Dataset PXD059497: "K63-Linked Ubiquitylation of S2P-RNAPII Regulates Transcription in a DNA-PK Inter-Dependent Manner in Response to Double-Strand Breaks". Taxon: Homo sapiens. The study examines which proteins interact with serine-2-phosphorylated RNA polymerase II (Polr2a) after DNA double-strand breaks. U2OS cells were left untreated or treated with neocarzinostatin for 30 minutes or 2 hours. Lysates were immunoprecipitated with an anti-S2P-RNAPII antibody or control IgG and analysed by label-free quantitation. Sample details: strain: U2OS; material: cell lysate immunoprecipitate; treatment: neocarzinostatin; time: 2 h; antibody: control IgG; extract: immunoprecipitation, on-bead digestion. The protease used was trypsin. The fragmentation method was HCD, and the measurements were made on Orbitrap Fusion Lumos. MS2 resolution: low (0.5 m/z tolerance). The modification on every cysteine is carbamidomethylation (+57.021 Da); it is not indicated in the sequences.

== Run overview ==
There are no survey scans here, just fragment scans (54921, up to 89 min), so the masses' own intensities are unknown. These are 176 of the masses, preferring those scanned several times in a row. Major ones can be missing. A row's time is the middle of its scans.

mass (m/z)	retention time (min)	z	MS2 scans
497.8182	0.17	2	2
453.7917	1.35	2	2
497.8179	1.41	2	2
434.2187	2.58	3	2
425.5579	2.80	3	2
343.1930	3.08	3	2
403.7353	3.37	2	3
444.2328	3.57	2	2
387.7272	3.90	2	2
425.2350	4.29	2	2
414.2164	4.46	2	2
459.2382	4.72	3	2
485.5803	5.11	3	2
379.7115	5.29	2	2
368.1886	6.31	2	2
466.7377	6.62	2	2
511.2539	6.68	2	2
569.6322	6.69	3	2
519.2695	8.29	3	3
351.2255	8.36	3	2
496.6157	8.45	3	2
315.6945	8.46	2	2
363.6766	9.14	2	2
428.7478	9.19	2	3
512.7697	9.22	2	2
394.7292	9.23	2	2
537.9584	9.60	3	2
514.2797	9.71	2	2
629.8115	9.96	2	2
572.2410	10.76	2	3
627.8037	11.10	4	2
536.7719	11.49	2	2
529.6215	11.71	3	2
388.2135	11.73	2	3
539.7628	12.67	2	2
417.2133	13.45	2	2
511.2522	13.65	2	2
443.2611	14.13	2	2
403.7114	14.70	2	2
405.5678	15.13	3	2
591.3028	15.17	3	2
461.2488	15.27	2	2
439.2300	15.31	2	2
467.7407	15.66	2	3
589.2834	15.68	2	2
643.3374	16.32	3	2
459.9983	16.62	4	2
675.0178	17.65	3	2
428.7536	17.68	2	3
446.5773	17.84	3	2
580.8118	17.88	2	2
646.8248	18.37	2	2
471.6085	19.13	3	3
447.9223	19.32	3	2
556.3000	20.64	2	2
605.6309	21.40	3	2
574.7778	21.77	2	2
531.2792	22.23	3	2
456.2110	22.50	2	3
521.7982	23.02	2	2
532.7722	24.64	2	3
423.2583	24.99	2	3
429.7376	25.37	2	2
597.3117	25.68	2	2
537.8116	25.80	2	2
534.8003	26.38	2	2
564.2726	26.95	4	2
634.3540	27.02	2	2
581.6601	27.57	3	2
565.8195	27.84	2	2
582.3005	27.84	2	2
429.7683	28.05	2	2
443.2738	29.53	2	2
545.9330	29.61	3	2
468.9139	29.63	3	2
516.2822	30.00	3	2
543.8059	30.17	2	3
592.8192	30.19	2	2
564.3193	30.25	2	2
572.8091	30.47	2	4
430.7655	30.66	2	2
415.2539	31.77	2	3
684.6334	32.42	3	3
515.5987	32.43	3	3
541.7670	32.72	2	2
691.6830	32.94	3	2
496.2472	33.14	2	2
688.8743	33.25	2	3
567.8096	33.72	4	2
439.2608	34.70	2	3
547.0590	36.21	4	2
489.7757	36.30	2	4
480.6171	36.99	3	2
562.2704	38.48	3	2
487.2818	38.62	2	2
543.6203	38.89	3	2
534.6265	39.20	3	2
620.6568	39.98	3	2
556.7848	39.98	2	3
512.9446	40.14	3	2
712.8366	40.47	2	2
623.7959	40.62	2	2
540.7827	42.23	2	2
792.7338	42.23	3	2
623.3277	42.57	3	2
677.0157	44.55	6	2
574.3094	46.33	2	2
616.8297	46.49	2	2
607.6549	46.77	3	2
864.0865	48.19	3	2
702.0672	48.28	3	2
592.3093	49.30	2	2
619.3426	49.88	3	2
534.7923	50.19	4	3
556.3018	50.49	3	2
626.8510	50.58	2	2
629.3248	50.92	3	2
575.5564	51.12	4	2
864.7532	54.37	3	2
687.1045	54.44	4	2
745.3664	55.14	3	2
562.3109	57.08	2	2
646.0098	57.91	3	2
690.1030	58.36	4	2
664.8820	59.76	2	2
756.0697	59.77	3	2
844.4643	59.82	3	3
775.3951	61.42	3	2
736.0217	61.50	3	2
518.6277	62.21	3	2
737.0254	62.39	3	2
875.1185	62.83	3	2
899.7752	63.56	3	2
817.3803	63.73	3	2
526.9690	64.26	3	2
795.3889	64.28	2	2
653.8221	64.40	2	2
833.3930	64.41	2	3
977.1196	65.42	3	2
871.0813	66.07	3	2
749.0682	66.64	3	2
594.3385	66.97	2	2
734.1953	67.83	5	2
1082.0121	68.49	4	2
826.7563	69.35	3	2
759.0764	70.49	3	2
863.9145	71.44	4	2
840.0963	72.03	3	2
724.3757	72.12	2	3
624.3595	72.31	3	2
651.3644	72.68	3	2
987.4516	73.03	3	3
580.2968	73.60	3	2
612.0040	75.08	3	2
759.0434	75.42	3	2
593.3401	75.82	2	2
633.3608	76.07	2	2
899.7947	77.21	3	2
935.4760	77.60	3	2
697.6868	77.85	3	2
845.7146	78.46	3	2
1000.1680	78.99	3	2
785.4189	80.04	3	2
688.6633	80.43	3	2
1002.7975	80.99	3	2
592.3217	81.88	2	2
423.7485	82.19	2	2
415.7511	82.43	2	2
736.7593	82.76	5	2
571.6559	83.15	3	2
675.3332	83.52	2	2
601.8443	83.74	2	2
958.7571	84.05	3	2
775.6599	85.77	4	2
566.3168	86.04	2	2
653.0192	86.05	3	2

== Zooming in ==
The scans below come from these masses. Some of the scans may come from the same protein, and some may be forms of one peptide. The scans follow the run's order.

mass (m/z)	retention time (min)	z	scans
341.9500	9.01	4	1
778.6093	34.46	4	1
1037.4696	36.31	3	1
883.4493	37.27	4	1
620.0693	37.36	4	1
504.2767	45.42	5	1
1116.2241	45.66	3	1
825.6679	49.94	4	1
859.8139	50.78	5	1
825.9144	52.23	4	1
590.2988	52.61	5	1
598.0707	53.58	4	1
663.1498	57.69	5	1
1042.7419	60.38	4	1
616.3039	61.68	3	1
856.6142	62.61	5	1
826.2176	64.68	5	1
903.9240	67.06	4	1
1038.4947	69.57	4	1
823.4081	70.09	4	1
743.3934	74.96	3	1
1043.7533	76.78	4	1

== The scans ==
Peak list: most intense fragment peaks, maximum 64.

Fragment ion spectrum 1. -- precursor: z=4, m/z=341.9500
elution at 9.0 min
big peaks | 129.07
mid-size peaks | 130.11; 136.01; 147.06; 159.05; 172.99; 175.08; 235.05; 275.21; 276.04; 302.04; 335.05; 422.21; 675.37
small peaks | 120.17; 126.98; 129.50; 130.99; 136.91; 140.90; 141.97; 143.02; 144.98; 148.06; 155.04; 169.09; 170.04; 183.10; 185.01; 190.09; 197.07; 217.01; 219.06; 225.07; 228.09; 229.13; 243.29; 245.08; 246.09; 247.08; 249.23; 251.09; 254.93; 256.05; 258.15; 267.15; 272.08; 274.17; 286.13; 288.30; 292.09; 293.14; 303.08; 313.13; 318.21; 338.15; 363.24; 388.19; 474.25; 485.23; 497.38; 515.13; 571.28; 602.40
Interpreted peaks:
129.07 y1-H2O
147.06 y1
258.15 b2
571.28 b4
Candidate peptides:
1. QEK(gg)ALQRLHK | 0.60
2. anything else | 0.40
From: Zinc finger protein 804A (ZNF804A, Q7Z570), if the peptide is right

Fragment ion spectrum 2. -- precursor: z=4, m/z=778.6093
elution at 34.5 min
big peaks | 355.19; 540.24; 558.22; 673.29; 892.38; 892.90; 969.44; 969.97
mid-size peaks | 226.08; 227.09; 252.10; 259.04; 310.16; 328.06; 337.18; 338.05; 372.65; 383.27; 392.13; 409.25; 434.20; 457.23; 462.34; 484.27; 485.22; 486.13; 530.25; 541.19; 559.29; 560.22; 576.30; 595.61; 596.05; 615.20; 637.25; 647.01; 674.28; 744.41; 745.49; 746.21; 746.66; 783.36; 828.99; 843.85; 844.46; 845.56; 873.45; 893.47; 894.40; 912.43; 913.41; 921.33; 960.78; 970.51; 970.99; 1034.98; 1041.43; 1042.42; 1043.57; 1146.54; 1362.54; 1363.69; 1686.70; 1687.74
Interpreted peaks:
337.18 y6^2+
372.65 y7^2+
457.23 y4-H2O
530.25 a5 or y10^2+
540.24 b5-H2O
541.19 b5-H2O iso1
558.22 b5
576.30 y5
595.61 y17^3+
637.25 b6-H2O
647.01 y19^3+
673.29 y6
674.28 y6 iso1
744.41 y7
783.36 b7
843.85 y16^2+
873.45 y8
892.90 y17^2+
912.43 b8
921.33 y18^2+
969.44 y19^2+
1034.98 y20^2+
1041.43 b9
1042.42 y10-NH3
1043.57 y10-NH3 iso1
1146.54 y11
1362.54 y13
1363.69 y13 iso1
1686.70 y16
Candidate peptides:
1. MPETVPQEEMPGPPLNSESGEEAPTGRDK as its M+2 isotope | 0.99
From: DNA-directed RNA polymerase I subunit RPA34 (POLR1G, O15446)

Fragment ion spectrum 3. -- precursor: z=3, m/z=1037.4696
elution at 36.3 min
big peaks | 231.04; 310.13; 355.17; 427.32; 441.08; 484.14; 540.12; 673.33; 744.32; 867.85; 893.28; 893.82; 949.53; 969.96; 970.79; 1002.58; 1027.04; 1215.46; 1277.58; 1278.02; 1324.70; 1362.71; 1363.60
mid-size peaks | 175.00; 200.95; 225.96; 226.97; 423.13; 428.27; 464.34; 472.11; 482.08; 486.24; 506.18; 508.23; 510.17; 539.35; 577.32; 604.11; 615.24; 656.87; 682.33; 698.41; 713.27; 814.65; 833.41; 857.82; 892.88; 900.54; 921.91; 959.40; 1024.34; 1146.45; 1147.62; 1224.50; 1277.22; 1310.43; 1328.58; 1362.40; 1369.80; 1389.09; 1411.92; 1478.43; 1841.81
Interpreted peaks:
200.95 a2
673.33 y6
744.32 y7
893.28 y17^2+
921.91 y18^2+
969.96 y19^2+
1002.58 y9
1146.45 y11
1277.22 y24^2+
1362.71 y13
1841.81 y18
Candidate peptides:
1. MPETVPQEEMPGPPLN(deam)SESGEEAPTGRDK | 0.50
2. anything else | 0.50
From: DNA-directed RNA polymerase I subunit RPA34 (POLR1G, O15446), if the peptide is right

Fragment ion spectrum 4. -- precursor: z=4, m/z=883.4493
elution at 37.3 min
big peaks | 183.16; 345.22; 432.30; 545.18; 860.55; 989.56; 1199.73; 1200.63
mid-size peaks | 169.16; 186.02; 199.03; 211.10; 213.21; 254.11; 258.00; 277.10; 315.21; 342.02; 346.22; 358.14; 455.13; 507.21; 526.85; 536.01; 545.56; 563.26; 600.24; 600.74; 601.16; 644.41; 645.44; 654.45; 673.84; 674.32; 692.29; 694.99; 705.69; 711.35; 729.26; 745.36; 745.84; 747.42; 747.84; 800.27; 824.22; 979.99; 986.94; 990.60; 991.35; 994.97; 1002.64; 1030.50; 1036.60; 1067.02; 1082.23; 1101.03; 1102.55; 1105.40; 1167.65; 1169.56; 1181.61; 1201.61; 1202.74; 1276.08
Interpreted peaks:
169.16 b2-NH3
186.02 b2
315.21 b3
345.22 y3
432.30 y4
545.18 y5
563.26 b5
644.41 y6
674.32 b6-H2O
692.29 b6
745.36 y7
860.55 y8
989.56 y9
994.97 b17^2+
1102.55 y10
1181.61 y11-H2O
1199.73 y11
1200.63 y11 iso1
Candidate peptides:
1. GKETFEPEDKTVKQEQINTEPLEDTVLSPTK | 0.90
From: DNA-directed RNA polymerase I subunit RPA34 (POLR1G, O15446)

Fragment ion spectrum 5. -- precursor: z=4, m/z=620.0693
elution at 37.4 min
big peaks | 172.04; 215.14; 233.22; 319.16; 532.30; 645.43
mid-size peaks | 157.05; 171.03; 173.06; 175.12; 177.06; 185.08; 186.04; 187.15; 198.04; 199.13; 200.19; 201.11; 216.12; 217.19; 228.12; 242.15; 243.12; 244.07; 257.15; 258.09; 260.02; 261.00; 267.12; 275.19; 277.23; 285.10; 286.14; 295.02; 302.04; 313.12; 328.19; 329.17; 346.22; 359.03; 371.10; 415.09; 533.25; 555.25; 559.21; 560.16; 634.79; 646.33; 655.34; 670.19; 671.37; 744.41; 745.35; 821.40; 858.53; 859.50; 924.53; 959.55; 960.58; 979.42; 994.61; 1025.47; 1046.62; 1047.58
Interpreted peaks:
172.04 b2
257.15 y2-H2O
275.19 y2
319.16 b3
328.19 y3-H2O
346.22 y3
532.30 y5
533.25 y5 iso1
645.43 y6
646.33 y6 iso1
744.41 y7
858.53 b16-H2O^2+
959.55 y18^2+
1047.58 y10
Candidate peptides:
1. NGFIQSLKDDPSQSTN(deam)VLGEAKK | 0.55
2. NGFIQSLKDDPSQ(deam)STNVLGEAKK | 0.20
3. NGFIQ(deam)SLKDDPSQSTNVLGEAKK | 0.05
4. anything else | 0.20
From: Immunoglobulin G-binding protein A (spa, P38507, Staphylococcus aureus), a common contaminant

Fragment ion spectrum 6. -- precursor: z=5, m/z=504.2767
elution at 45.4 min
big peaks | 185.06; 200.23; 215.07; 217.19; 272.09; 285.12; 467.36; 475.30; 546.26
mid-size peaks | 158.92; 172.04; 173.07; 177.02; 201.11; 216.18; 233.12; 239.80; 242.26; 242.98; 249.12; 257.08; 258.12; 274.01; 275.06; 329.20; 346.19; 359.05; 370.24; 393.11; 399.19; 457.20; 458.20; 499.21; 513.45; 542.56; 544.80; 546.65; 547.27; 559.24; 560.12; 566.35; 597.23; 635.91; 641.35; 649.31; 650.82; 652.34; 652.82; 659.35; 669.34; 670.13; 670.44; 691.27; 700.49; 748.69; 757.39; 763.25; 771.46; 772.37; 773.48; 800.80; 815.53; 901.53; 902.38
Interpreted peaks:
172.04 b2
329.20 y3-NH3
346.19 y3
457.20 y4-H2O
467.36 y13^3+
475.30 y4
546.26 y5
641.35 y6-H2O
659.35 y6
700.49 y13^2+
772.37 y7
815.53 y15^2+
901.53 y8
902.38 y8 iso1
Candidate peptides:
1. NGFIQSLKDDPSVSKEILAEAKK | 0.99
From: Immunoglobulin G-binding protein A (spa, P38507, Staphylococcus aureus), a common contaminant

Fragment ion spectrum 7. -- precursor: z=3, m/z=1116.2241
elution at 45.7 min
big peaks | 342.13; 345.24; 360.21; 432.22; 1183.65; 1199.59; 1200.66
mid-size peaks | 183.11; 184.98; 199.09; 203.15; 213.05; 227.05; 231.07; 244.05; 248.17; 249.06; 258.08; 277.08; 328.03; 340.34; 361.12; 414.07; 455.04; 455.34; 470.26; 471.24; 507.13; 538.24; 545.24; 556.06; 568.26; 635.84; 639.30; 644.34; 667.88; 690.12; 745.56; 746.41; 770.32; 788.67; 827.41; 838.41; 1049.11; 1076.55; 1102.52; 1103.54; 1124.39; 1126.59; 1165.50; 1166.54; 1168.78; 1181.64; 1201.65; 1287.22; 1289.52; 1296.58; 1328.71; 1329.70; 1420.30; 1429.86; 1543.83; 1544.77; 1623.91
Interpreted peaks:
203.15 a2
213.05 b2-H2O
231.07 b2
248.17 y2
345.24 y3
360.21 b3-H2O
361.12 b3-H2O iso1
432.22 y4
507.13 b4
545.24 y5
644.34 y6
745.56 y7
1076.55 y19-H2O^2+
1102.52 y10
1103.54 y10 iso1
1181.64 y11-H2O
1199.59 y11
1328.71 y12
1329.70 y12 iso1
1420.30 y25^2+
1429.86 y13
1543.83 y14
1544.77 b13-NH3
Candidate peptides:
1. ETFEPEDKTVKQEQINTEPLEDTVLSPTK as its M+1 isotope | 0.90
From: DNA-directed RNA polymerase I subunit RPA34 (POLR1G, O15446)

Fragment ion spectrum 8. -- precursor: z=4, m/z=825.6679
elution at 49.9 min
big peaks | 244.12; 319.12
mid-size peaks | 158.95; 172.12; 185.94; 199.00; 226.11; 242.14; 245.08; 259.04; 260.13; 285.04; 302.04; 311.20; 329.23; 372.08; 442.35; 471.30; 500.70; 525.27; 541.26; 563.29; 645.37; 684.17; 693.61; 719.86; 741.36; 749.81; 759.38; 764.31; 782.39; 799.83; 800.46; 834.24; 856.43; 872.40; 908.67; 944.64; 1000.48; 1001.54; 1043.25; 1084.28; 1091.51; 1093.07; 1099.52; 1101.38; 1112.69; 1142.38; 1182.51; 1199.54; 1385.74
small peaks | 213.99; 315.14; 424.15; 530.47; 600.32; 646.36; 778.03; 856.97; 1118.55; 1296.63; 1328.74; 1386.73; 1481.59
Interpreted peaks:
172.12 b2
226.11 y2-H2O
244.12 y2
315.14 y3
319.12 b3
600.32 y11^2+
645.37 y6
741.36 y7-H2O
759.38 y7
856.43 y16^2+
872.40 y8
1000.48 y9
1001.54 y9 iso1
1043.25 y20^2+
1091.51 y21^2+
1118.55 b10
1199.54 y11
1328.74 y12
1385.74 y13 or b26^2+
Candidate peptides:
1. NGFIQSLKDDPSQSANVLGEAQKLNDSQAPK | 0.99
From: Immunoglobulin G-binding protein A (spa, P38507, Staphylococcus aureus), a common contaminant

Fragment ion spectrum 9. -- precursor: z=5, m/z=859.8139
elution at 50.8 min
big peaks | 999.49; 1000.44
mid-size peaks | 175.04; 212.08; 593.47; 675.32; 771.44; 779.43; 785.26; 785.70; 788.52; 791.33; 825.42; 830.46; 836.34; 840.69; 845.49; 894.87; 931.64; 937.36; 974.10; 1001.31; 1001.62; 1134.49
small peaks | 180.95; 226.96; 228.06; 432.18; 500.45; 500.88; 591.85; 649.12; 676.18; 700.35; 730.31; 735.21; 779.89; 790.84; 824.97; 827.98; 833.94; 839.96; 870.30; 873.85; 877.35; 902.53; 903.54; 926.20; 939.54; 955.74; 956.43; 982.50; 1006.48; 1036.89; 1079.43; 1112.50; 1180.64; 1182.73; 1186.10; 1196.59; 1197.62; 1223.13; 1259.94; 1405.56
Interpreted peaks:
175.04 y1
432.18 y3
500.45 y8^2+
591.85 b11^2+
649.12 b12^2+
675.32 y5
676.18 y5 iso1
700.35 b6
771.44 b7
779.43 b14^2+
788.52 y6
836.34 b15^2+
902.53 y7
937.36 b24^3+
982.50 y8-NH3
999.49 y8
1000.44 y8 iso1
1182.73 b11
1405.56 b24^2+
Candidate peptides:
1. KLNESQAPKADNNFNKEQQNAFYEILNM(ox)PNLNEEQR | 0.90
From: Immunoglobulin G-binding protein A (spa, P38507, Staphylococcus aureus), a common contaminant

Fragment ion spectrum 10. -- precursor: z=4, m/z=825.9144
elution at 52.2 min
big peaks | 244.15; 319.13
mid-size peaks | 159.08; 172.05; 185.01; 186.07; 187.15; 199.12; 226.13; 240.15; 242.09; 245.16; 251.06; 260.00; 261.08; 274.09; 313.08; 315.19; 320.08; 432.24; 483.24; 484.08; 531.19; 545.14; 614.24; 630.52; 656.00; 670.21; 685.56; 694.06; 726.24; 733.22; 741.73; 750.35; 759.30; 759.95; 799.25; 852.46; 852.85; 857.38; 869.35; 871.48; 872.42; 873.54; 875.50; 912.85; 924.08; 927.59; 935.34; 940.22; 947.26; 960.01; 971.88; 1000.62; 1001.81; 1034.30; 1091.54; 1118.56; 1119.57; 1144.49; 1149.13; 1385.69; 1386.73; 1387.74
Interpreted peaks:
172.05 b2
226.13 y2-H2O
244.15 y2
315.19 y3
319.13 b3
432.24 b4
759.30 y7
759.95 b14^2+
852.85 b16^2+
871.48 b8-H2O
872.42 y8
873.54 y8 iso1
935.34 y18^2+
1000.62 y9
1001.81 y9 iso1
1091.54 y21^2+ or a10
1149.13 y22^2+
1385.69 y13
1386.73 y13 iso1
Candidate peptides:
1. NGFIQ(deam)SLKDDPSQSANVLGEAQKLNDSQAPK | 0.50
2. NGFIQSLKDDPSQSANVLGEAQKLNDSQ(deam)APK | 0.15
3. NGFIQSLKDDPSQSANVLGEAQ(deam)KLNDSQAPK | 0.05
4. NGFIQSLKDDPSQSAN(deam)VLGEAQKLNDSQAPK | 0.05
5. anything else | 0.25
From: Immunoglobulin G-binding protein A (spa, P38507, Staphylococcus aureus), a common contaminant, if the peptide is right

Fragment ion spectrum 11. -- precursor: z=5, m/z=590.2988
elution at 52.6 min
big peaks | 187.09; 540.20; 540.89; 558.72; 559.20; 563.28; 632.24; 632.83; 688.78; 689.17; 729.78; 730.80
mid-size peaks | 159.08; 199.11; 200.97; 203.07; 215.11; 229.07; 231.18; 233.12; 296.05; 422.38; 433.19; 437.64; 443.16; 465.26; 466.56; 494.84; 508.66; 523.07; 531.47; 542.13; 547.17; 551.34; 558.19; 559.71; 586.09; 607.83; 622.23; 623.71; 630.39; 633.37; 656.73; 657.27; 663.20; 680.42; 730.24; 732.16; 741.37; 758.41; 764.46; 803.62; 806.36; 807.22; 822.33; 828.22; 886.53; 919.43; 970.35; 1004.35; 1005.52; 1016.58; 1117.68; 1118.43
Interpreted peaks:
159.08 y3^2+
540.20 b8^2+
558.72 y10^2+
563.28 b4
632.24 y11^2+
689.17 y12^2+
729.78 b11^2+
730.80 b17^3+
741.37 y7-NH3
758.41 y7
806.36 b6
886.53 y8
919.43 b7
Candidate peptides:
1. KRYDQDLCYTDILFTEQERGVGIK | 0.99
From: 116 kDa U5 small nuclear ribonucleoprotein component (EFTUD2, Q15029)

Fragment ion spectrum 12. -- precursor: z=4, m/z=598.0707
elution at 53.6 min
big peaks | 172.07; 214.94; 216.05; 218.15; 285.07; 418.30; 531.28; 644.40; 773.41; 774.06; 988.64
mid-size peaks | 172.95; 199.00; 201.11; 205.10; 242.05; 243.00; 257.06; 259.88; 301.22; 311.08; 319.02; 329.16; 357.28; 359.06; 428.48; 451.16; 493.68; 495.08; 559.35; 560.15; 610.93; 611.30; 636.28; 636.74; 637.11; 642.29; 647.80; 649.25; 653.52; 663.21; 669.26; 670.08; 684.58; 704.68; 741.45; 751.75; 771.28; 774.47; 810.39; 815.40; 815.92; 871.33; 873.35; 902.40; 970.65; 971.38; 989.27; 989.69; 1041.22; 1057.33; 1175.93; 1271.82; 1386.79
Relative to scan 6, this peptide measures about 128.09 Da lighter. Shared peaks include that scan's b2. Moved by the same mass: scan 6's y3 to 218.15 (y2 here), y5 to 418.30 (y4 here), y6 to 531.28 (y5 here), y7 to 644.40 (y6 here), y8 to 773.41 (y7 here).
Interpreted peaks:
172.07 b2
201.11 y2-NH3
218.15 y2
301.22 b3-H2O
319.02 b3
329.16 y3-H2O
418.30 y4
531.28 y5
560.15 b5 or b10^2+
610.93 y17^3+
636.28 y12^2+
644.40 y6
653.52 y18^3+
751.75 y14^2+
773.41 y7
815.92 y15^2+
873.35 b16^2+
970.65 y18-H2O^2+ or y9-H2O
988.64 y9
1271.82 y12
1386.79 y13
Candidate peptides:
1. NGFIQSLKDDPSVSKEILAEAK | 0.99
From: Immunoglobulin G-binding protein A (spa, P38507, Staphylococcus aureus), a common contaminant

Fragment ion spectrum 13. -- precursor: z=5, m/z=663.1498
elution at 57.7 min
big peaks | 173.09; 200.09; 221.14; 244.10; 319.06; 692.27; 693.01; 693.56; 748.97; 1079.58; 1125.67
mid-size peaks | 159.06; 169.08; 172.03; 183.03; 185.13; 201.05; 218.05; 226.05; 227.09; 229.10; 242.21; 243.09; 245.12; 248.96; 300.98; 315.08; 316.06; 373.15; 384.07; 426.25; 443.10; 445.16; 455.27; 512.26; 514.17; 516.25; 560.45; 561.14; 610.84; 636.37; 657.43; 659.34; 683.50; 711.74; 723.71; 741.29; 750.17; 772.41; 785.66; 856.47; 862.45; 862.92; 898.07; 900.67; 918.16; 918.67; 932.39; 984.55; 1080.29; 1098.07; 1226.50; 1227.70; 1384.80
Interpreted peaks:
172.03 b2
226.05 y2-H2O
227.09 y2-NH3
244.10 y2
300.98 b3-H2O
315.08 y3
319.06 b3
426.25 y4-NH3
443.10 y4
445.16 b8^2+
514.17 y5
692.27 y13^2+
748.97 y14^2+
856.47 y8
862.45 y16^2+
898.07 y17^2+
918.16 y26^3+
984.55 y9
1098.07 y21^2+
Candidate peptides:
1. NGFIQSLKDDPSQSANLLAEAKKLNDAQAPK | 0.99
From: Immunoglobulin G-binding protein A (spa, P38507, Staphylococcus aureus), a common contaminant

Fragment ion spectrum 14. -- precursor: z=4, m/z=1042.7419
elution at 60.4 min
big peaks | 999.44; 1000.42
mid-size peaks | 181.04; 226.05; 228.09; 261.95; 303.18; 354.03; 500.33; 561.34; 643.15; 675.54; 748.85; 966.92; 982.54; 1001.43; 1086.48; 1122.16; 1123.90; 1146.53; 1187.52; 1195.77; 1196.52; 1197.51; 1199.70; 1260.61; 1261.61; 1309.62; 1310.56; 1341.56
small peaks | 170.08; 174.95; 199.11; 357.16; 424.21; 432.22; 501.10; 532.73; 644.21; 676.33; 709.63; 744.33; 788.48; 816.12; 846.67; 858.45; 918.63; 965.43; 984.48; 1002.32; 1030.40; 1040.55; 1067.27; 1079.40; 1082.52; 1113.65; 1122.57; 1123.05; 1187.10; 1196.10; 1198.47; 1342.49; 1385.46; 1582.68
Interpreted peaks:
228.09 b2
303.18 y2
357.16 b3
432.22 y3
500.33 y8^2+
561.34 y4
744.33 y12^2+
788.48 y6
965.43 b17^2+
982.54 y8-NH3
999.44 y8
1000.42 y8 iso1
1086.48 b19^2+
1122.16 b20^2+
1146.53 y9
1195.77 b21^2+
1199.70 y30^3+
1260.61 y10
1261.61 y10 iso1
1341.56 b23^2+
Candidate peptides:
1. LNESQAPKADNN(deam)FNKEQQNAFYEILNM(ox)PNLNEEQR | 0.20
2. LNESQAPKADN(deam)NFNKEQQNAFYEILNM(ox)PNLNEEQR | 0.20
3. LNESQAPKADNNFN(deam)KEQQNAFYEILNM(ox)PNLNEEQR | 0.20
4. LNESQ(deam)APKADNNFNKEQQNAFYEILNM(ox)PNLNEEQR | 0.10
5. anything else | 0.30
From: Immunoglobulin G-binding protein A (spa, P38507, Staphylococcus aureus), a common contaminant, if the peptide is right

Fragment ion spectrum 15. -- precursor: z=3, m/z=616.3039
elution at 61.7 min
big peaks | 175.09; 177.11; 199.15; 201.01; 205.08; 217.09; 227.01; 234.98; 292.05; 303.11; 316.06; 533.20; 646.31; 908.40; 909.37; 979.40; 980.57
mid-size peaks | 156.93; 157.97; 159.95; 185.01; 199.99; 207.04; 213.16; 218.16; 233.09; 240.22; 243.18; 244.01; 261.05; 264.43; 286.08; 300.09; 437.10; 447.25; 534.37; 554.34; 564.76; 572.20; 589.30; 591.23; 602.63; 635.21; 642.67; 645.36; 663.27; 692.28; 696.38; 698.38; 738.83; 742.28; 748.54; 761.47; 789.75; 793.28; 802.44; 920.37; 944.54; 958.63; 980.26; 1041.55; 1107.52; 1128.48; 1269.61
Interpreted peaks:
175.09 y1
244.01 b3-H2O
286.08 y2-NH3
303.11 y2
533.20 y4
554.34 y9^2+
646.31 y5
761.47 y6
793.28 y13^2+
908.40 y7
909.37 y7 iso1
979.40 y8
980.26 y8 iso1
1107.52 y9
Candidate peptides:
1. GGFSEVYKAFDLTEQR | 0.99
From: Serine/threonine-protein kinase tousled-like 2 (TLK2, Q86UE8)

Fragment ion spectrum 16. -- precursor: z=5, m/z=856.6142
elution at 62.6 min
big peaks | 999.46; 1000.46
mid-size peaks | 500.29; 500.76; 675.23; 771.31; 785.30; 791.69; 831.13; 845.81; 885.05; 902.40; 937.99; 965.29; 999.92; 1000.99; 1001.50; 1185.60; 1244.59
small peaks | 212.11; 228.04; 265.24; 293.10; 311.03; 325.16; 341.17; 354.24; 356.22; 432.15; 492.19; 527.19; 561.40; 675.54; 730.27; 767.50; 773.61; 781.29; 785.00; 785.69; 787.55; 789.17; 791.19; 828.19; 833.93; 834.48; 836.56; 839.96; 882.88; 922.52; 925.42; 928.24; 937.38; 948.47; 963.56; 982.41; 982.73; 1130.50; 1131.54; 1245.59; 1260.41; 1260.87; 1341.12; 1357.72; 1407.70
Relative to scan 9, the neutral mass is about 16.00 Da lighter. Shared peaks include scan 9's b15^2+, b24^3+, y3, y5, y7, y8 and y8^2+.
Interpreted peaks:
356.22 b3
432.15 y3
500.29 y8^2+
675.23 y5
771.31 b7 or y6-NH3
836.56 b15^2+
839.96 b22^3+
902.40 y7
937.38 b24^3+
965.29 b17^2+
982.41 y8-NH3
999.46 y8
1130.50 y9
1185.60 b21^2+
1244.59 y10
1245.59 y10 iso1
1357.72 y11
Candidate peptides:
1. KLNESQAPKADNNFNKEQQNAFYEILNMPNLNEEQR | 0.90
From: Immunoglobulin G-binding protein A (spa, P38507, Staphylococcus aureus), a common contaminant

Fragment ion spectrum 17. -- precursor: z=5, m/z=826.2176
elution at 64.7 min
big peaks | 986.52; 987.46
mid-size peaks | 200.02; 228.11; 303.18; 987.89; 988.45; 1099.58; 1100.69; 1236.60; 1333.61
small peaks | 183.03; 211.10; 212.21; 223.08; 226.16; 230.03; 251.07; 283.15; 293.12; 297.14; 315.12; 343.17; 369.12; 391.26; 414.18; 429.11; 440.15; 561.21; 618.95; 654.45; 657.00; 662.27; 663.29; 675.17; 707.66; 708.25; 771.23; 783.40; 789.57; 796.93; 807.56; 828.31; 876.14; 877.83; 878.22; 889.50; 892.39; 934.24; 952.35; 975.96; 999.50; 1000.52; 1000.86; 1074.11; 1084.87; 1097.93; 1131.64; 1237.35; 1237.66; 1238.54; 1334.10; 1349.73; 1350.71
Interpreted peaks:
200.02 a2
211.10 b2-NH3
228.11 b2
303.18 y2
315.12 a3
343.17 b3
561.21 y4
618.95 y10^2+
662.27 y5
663.29 y5 iso1
889.50 y7
986.52 y8
987.46 y8 iso1
1099.58 y9
1100.69 y9 iso1
1236.60 y10
1333.61 b23^2+
1349.73 y11
Candidate peptides:
1. LNDAQAPKADNKFNKEQQNAFYEILHLPNLTEEQR | 0.90
From: Immunoglobulin G-binding protein A (spa, P38507, Staphylococcus aureus), a common contaminant

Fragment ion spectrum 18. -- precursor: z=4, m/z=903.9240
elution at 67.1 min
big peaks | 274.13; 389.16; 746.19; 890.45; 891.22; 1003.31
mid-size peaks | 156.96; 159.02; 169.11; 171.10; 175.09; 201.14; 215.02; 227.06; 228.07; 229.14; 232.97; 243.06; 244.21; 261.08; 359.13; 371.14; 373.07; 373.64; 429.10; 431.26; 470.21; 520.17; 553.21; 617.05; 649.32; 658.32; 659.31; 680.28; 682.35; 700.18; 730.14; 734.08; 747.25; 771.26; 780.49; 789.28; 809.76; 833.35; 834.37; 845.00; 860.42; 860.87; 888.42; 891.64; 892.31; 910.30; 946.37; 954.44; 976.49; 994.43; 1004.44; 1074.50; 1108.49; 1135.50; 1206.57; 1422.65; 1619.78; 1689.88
Interpreted peaks:
175.09 y1
232.97 a2
243.06 b2-H2O
261.08 b2
274.13 y2
371.14 b3-H2O or y3-H2O
373.64 y6^2+
389.16 y3 or b3
470.21 b4-H2O
520.17 y4
649.32 y5
746.19 y6
747.25 y6 iso1
771.26 b7-H2O
789.28 b7
833.35 y7
890.45 y8
1003.31 y9
1004.44 y9 iso1
1074.50 y10
1135.50 y22^2+
Candidate peptides:
1. EMQVTEAPVTQEAVN(deam)GHGALEVDMALGSPEMDVR as its M+1 isotope | 0.85
2. anything else | 0.15
From: DNA-directed RNA polymerase I subunit RPA34 (POLR1G, O15446)

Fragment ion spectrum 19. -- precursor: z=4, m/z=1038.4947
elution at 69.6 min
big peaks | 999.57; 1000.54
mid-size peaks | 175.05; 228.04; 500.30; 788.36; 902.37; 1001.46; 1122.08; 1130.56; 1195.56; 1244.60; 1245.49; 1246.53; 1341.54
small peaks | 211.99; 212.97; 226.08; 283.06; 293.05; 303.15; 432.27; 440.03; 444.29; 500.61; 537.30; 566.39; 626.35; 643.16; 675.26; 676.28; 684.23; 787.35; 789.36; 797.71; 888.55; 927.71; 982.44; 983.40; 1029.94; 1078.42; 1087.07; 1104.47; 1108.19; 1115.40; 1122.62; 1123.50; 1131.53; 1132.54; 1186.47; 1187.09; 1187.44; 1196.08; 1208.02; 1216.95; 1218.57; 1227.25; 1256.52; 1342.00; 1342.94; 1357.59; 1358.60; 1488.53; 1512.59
Against scan 16, this peptide measures about 128.08 Da lighter. Recurring here: that scan's y3, y5, y7, y8, y8^2+, y9, y10 and y11. Shifted by that mass: that scan's b3 to 228.04 (b2 here).
Interpreted peaks:
175.05 y1
228.04 b2
303.15 y2
432.27 y3
444.29 b4
500.30 y8^2+
626.35 b6-NH3
643.16 b6
675.26 y5
788.36 y6
789.36 y6 iso1
902.37 y7
982.44 y8-NH3
999.57 y8
1000.54 y8 iso1
1130.56 y9
1131.53 y9 iso1
1244.60 y10
1245.49 y10 iso1
1341.54 b23^2+
1357.59 y11
1358.60 y11 iso1
Candidate peptides:
1. LNESQAPKADNNFNKEQQNAFYEILNMPNLNEEQR | 0.90
From: Immunoglobulin G-binding protein A (spa, P38507, Staphylococcus aureus), a common contaminant

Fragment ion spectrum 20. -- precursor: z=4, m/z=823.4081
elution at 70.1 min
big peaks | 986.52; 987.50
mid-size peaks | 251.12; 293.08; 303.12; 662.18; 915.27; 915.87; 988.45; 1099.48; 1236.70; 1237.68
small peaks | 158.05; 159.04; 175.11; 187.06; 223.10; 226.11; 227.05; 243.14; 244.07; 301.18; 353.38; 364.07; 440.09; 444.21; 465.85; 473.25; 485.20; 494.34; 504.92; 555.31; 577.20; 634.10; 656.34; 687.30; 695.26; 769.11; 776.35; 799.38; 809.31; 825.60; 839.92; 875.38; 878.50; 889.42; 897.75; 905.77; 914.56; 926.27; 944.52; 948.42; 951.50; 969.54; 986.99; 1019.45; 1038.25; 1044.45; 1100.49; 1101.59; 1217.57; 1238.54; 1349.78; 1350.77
Interpreted peaks:
158.05 y1-NH3
175.11 y1
187.06 b2
301.18 b3
303.12 y2
662.18 y5
695.26 b12^2+
769.11 b13^2+ or b19^3+
889.42 y7
915.27 b15^2+
948.42 b8
951.50 y15^2+
969.54 y8-NH3
986.52 y8
986.99 y16^2+
1099.48 y9
1100.49 y9 iso1
1236.70 y10 or y20^2+
1349.78 y11
1350.77 y11 iso1
Candidate peptides:
1. ADNKFN(deam)KEQQNAFYEILHLPNLTEEQR | 0.30
2. ADNKFNKEQQN(deam)AFYEILHLPNLTEEQR | 0.25
3. ADN(deam)KFNKEQQNAFYEILHLPNLTEEQR | 0.20
4. anything else | 0.25
From: Immunoglobulin G-binding protein A (spa, P38507, Staphylococcus aureus), a common contaminant, if the peptide is right

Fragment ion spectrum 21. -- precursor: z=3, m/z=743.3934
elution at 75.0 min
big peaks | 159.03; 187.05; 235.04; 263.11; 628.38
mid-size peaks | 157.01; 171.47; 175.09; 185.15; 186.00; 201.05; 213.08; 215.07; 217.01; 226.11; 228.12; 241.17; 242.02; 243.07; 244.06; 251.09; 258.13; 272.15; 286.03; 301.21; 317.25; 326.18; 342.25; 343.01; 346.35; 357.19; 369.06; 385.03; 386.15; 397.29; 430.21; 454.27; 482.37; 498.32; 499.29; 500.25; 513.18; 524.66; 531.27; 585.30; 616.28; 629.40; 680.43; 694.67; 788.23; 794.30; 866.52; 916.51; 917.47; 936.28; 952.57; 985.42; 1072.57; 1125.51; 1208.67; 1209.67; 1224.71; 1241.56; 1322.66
Interpreted peaks: -
Candidate peptides: unknown

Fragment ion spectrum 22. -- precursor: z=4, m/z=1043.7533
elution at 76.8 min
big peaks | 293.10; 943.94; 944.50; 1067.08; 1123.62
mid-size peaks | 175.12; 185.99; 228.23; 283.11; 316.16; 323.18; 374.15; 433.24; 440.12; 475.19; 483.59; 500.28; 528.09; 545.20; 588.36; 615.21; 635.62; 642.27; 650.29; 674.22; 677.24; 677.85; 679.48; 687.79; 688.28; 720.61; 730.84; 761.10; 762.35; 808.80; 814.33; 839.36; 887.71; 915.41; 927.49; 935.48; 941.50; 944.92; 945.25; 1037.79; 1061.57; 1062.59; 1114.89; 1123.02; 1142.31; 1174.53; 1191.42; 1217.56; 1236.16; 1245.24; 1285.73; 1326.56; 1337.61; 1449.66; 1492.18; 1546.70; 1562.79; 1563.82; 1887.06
Interpreted peaks:
283.11 b3-H2O
475.19 y4
545.20 b5-NH3
588.36 y5
687.79 b12^2+
839.36 y14^2+
915.41 b8-H2O
944.50 y16^2+
1061.57 b9
1067.08 y18^2+
1123.62 y19^2+
1174.53 y10-NH3
1191.42 b20^2+ or y10
1326.56 y22^2+
1449.66 y12
1492.18 y25^2+
Candidate peptides:
1. ADNNFNKEQQNAFYEILNMPNLNEEQRN(deam)GFIQSLK | 0.55
2. ADNNFNKEQQNAFYEILNMPNLNEEQ(deam)RNGFIQSLK | 0.20
3. ADNNFNKEQQNAFYEILN(deam)MPNLNEEQRNGFIQSLK | 0.05
4. anything else | 0.20
From: Immunoglobulin G-binding protein A (spa, P38507, Staphylococcus aureus), a common contaminant, if the peptide is right

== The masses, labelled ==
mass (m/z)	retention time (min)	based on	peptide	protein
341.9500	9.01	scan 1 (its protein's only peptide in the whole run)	QEK(gg)ALQRLHK (uncertain)	ZNF804A, if the peptide is right (rests on one peptide)
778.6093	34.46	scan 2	MPETVPQEEMPGPPLNSESGEEAPTGRDK as its M+2 isotope	POLR1G
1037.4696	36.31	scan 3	MPETVPQEEMPGPPLN(deam)SESGEEAPTGRDK (uncertain)	POLR1G, if the peptide is right
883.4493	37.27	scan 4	GKETFEPEDKTVKQEQINTEPLEDTVLSPTK	POLR1G
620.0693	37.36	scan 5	NGFIQSLKDDPSQSTN(deam)VLGEAKK (site uncertain)	spa of Staphylococcus aureus, a contaminant
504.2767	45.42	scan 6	NGFIQSLKDDPSVSKEILAEAKK	spa of Staphylococcus aureus, a contaminant
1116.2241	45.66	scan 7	ETFEPEDKTVKQEQINTEPLEDTVLSPTK as its M+1 isotope	POLR1G
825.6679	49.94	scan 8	NGFIQSLKDDPSQSANVLGEAQKLNDSQAPK	spa of Staphylococcus aureus, a contaminant
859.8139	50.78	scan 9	KLNESQAPKADNNFNKEQQNAFYEILNM(ox)PNLNEEQR	spa of Staphylococcus aureus, a contaminant
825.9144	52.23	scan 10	NGFIQ(deam)SLKDDPSQSANVLGEAQKLNDSQAPK (only a guess)	spa of Staphylococcus aureus, a contaminant, if the peptide is right
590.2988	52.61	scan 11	KRYDQDLCYTDILFTEQERGVGIK	EFTUD2
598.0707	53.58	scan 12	NGFIQSLKDDPSVSKEILAEAK	spa of Staphylococcus aureus, a contaminant
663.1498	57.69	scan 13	NGFIQSLKDDPSQSANLLAEAKKLNDAQAPK	spa of Staphylococcus aureus, a contaminant
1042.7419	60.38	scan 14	LNESQAPKADNN(deam)FNKEQQNAFYEILNM(ox)PNLNEEQR (only a guess)	spa of Staphylococcus aureus, a contaminant, if the peptide is right
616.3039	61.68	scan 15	GGFSEVYKAFDLTEQR	TLK2
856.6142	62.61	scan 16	KLNESQAPKADNNFNKEQQNAFYEILNMPNLNEEQR	spa of Staphylococcus aureus, a contaminant
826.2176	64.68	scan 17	LNDAQAPKADNKFNKEQQNAFYEILHLPNLTEEQR	spa of Staphylococcus aureus, a contaminant
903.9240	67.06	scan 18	EMQVTEAPVTQEAVN(deam)GHGALEVDMALGSPEMDVR as its M+1 isotope	POLR1G
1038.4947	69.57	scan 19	LNESQAPKADNNFNKEQQNAFYEILNMPNLNEEQR	spa of Staphylococcus aureus, a contaminant
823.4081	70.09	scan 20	ADNKFN(deam)KEQQNAFYEILHLPNLTEEQR (only a guess)	spa of Staphylococcus aureus, a contaminant, if the peptide is right
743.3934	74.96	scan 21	not assigned	-
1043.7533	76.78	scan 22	ADNNFNKEQQNAFYEILNMPNLNEEQRN(deam)GFIQSLK (uncertain)	spa of Staphylococcus aureus, a contaminant, if the peptide is right

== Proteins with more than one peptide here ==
- Scans 2, 4, 7 and 18: 4 peptides of DNA-directed RNA polymerase I subunit RPA34 (POLR1G, O15446). These scans cover residues 178-211, 258-288 and 472-500 of its 510 residues. Scan 3 may belong here too.
- Scans 5, 6, 8, 9, 12, 13, 16, 17 and 19: 8 peptides of Immunoglobulin G-binding protein A (spa, P38507, Staphylococcus aureus), a common contaminant. These scans cover residues 62-92, 123-180 and 239-319 of its 508 residues. Scans 10, 14, 20 and 22 may belong here too.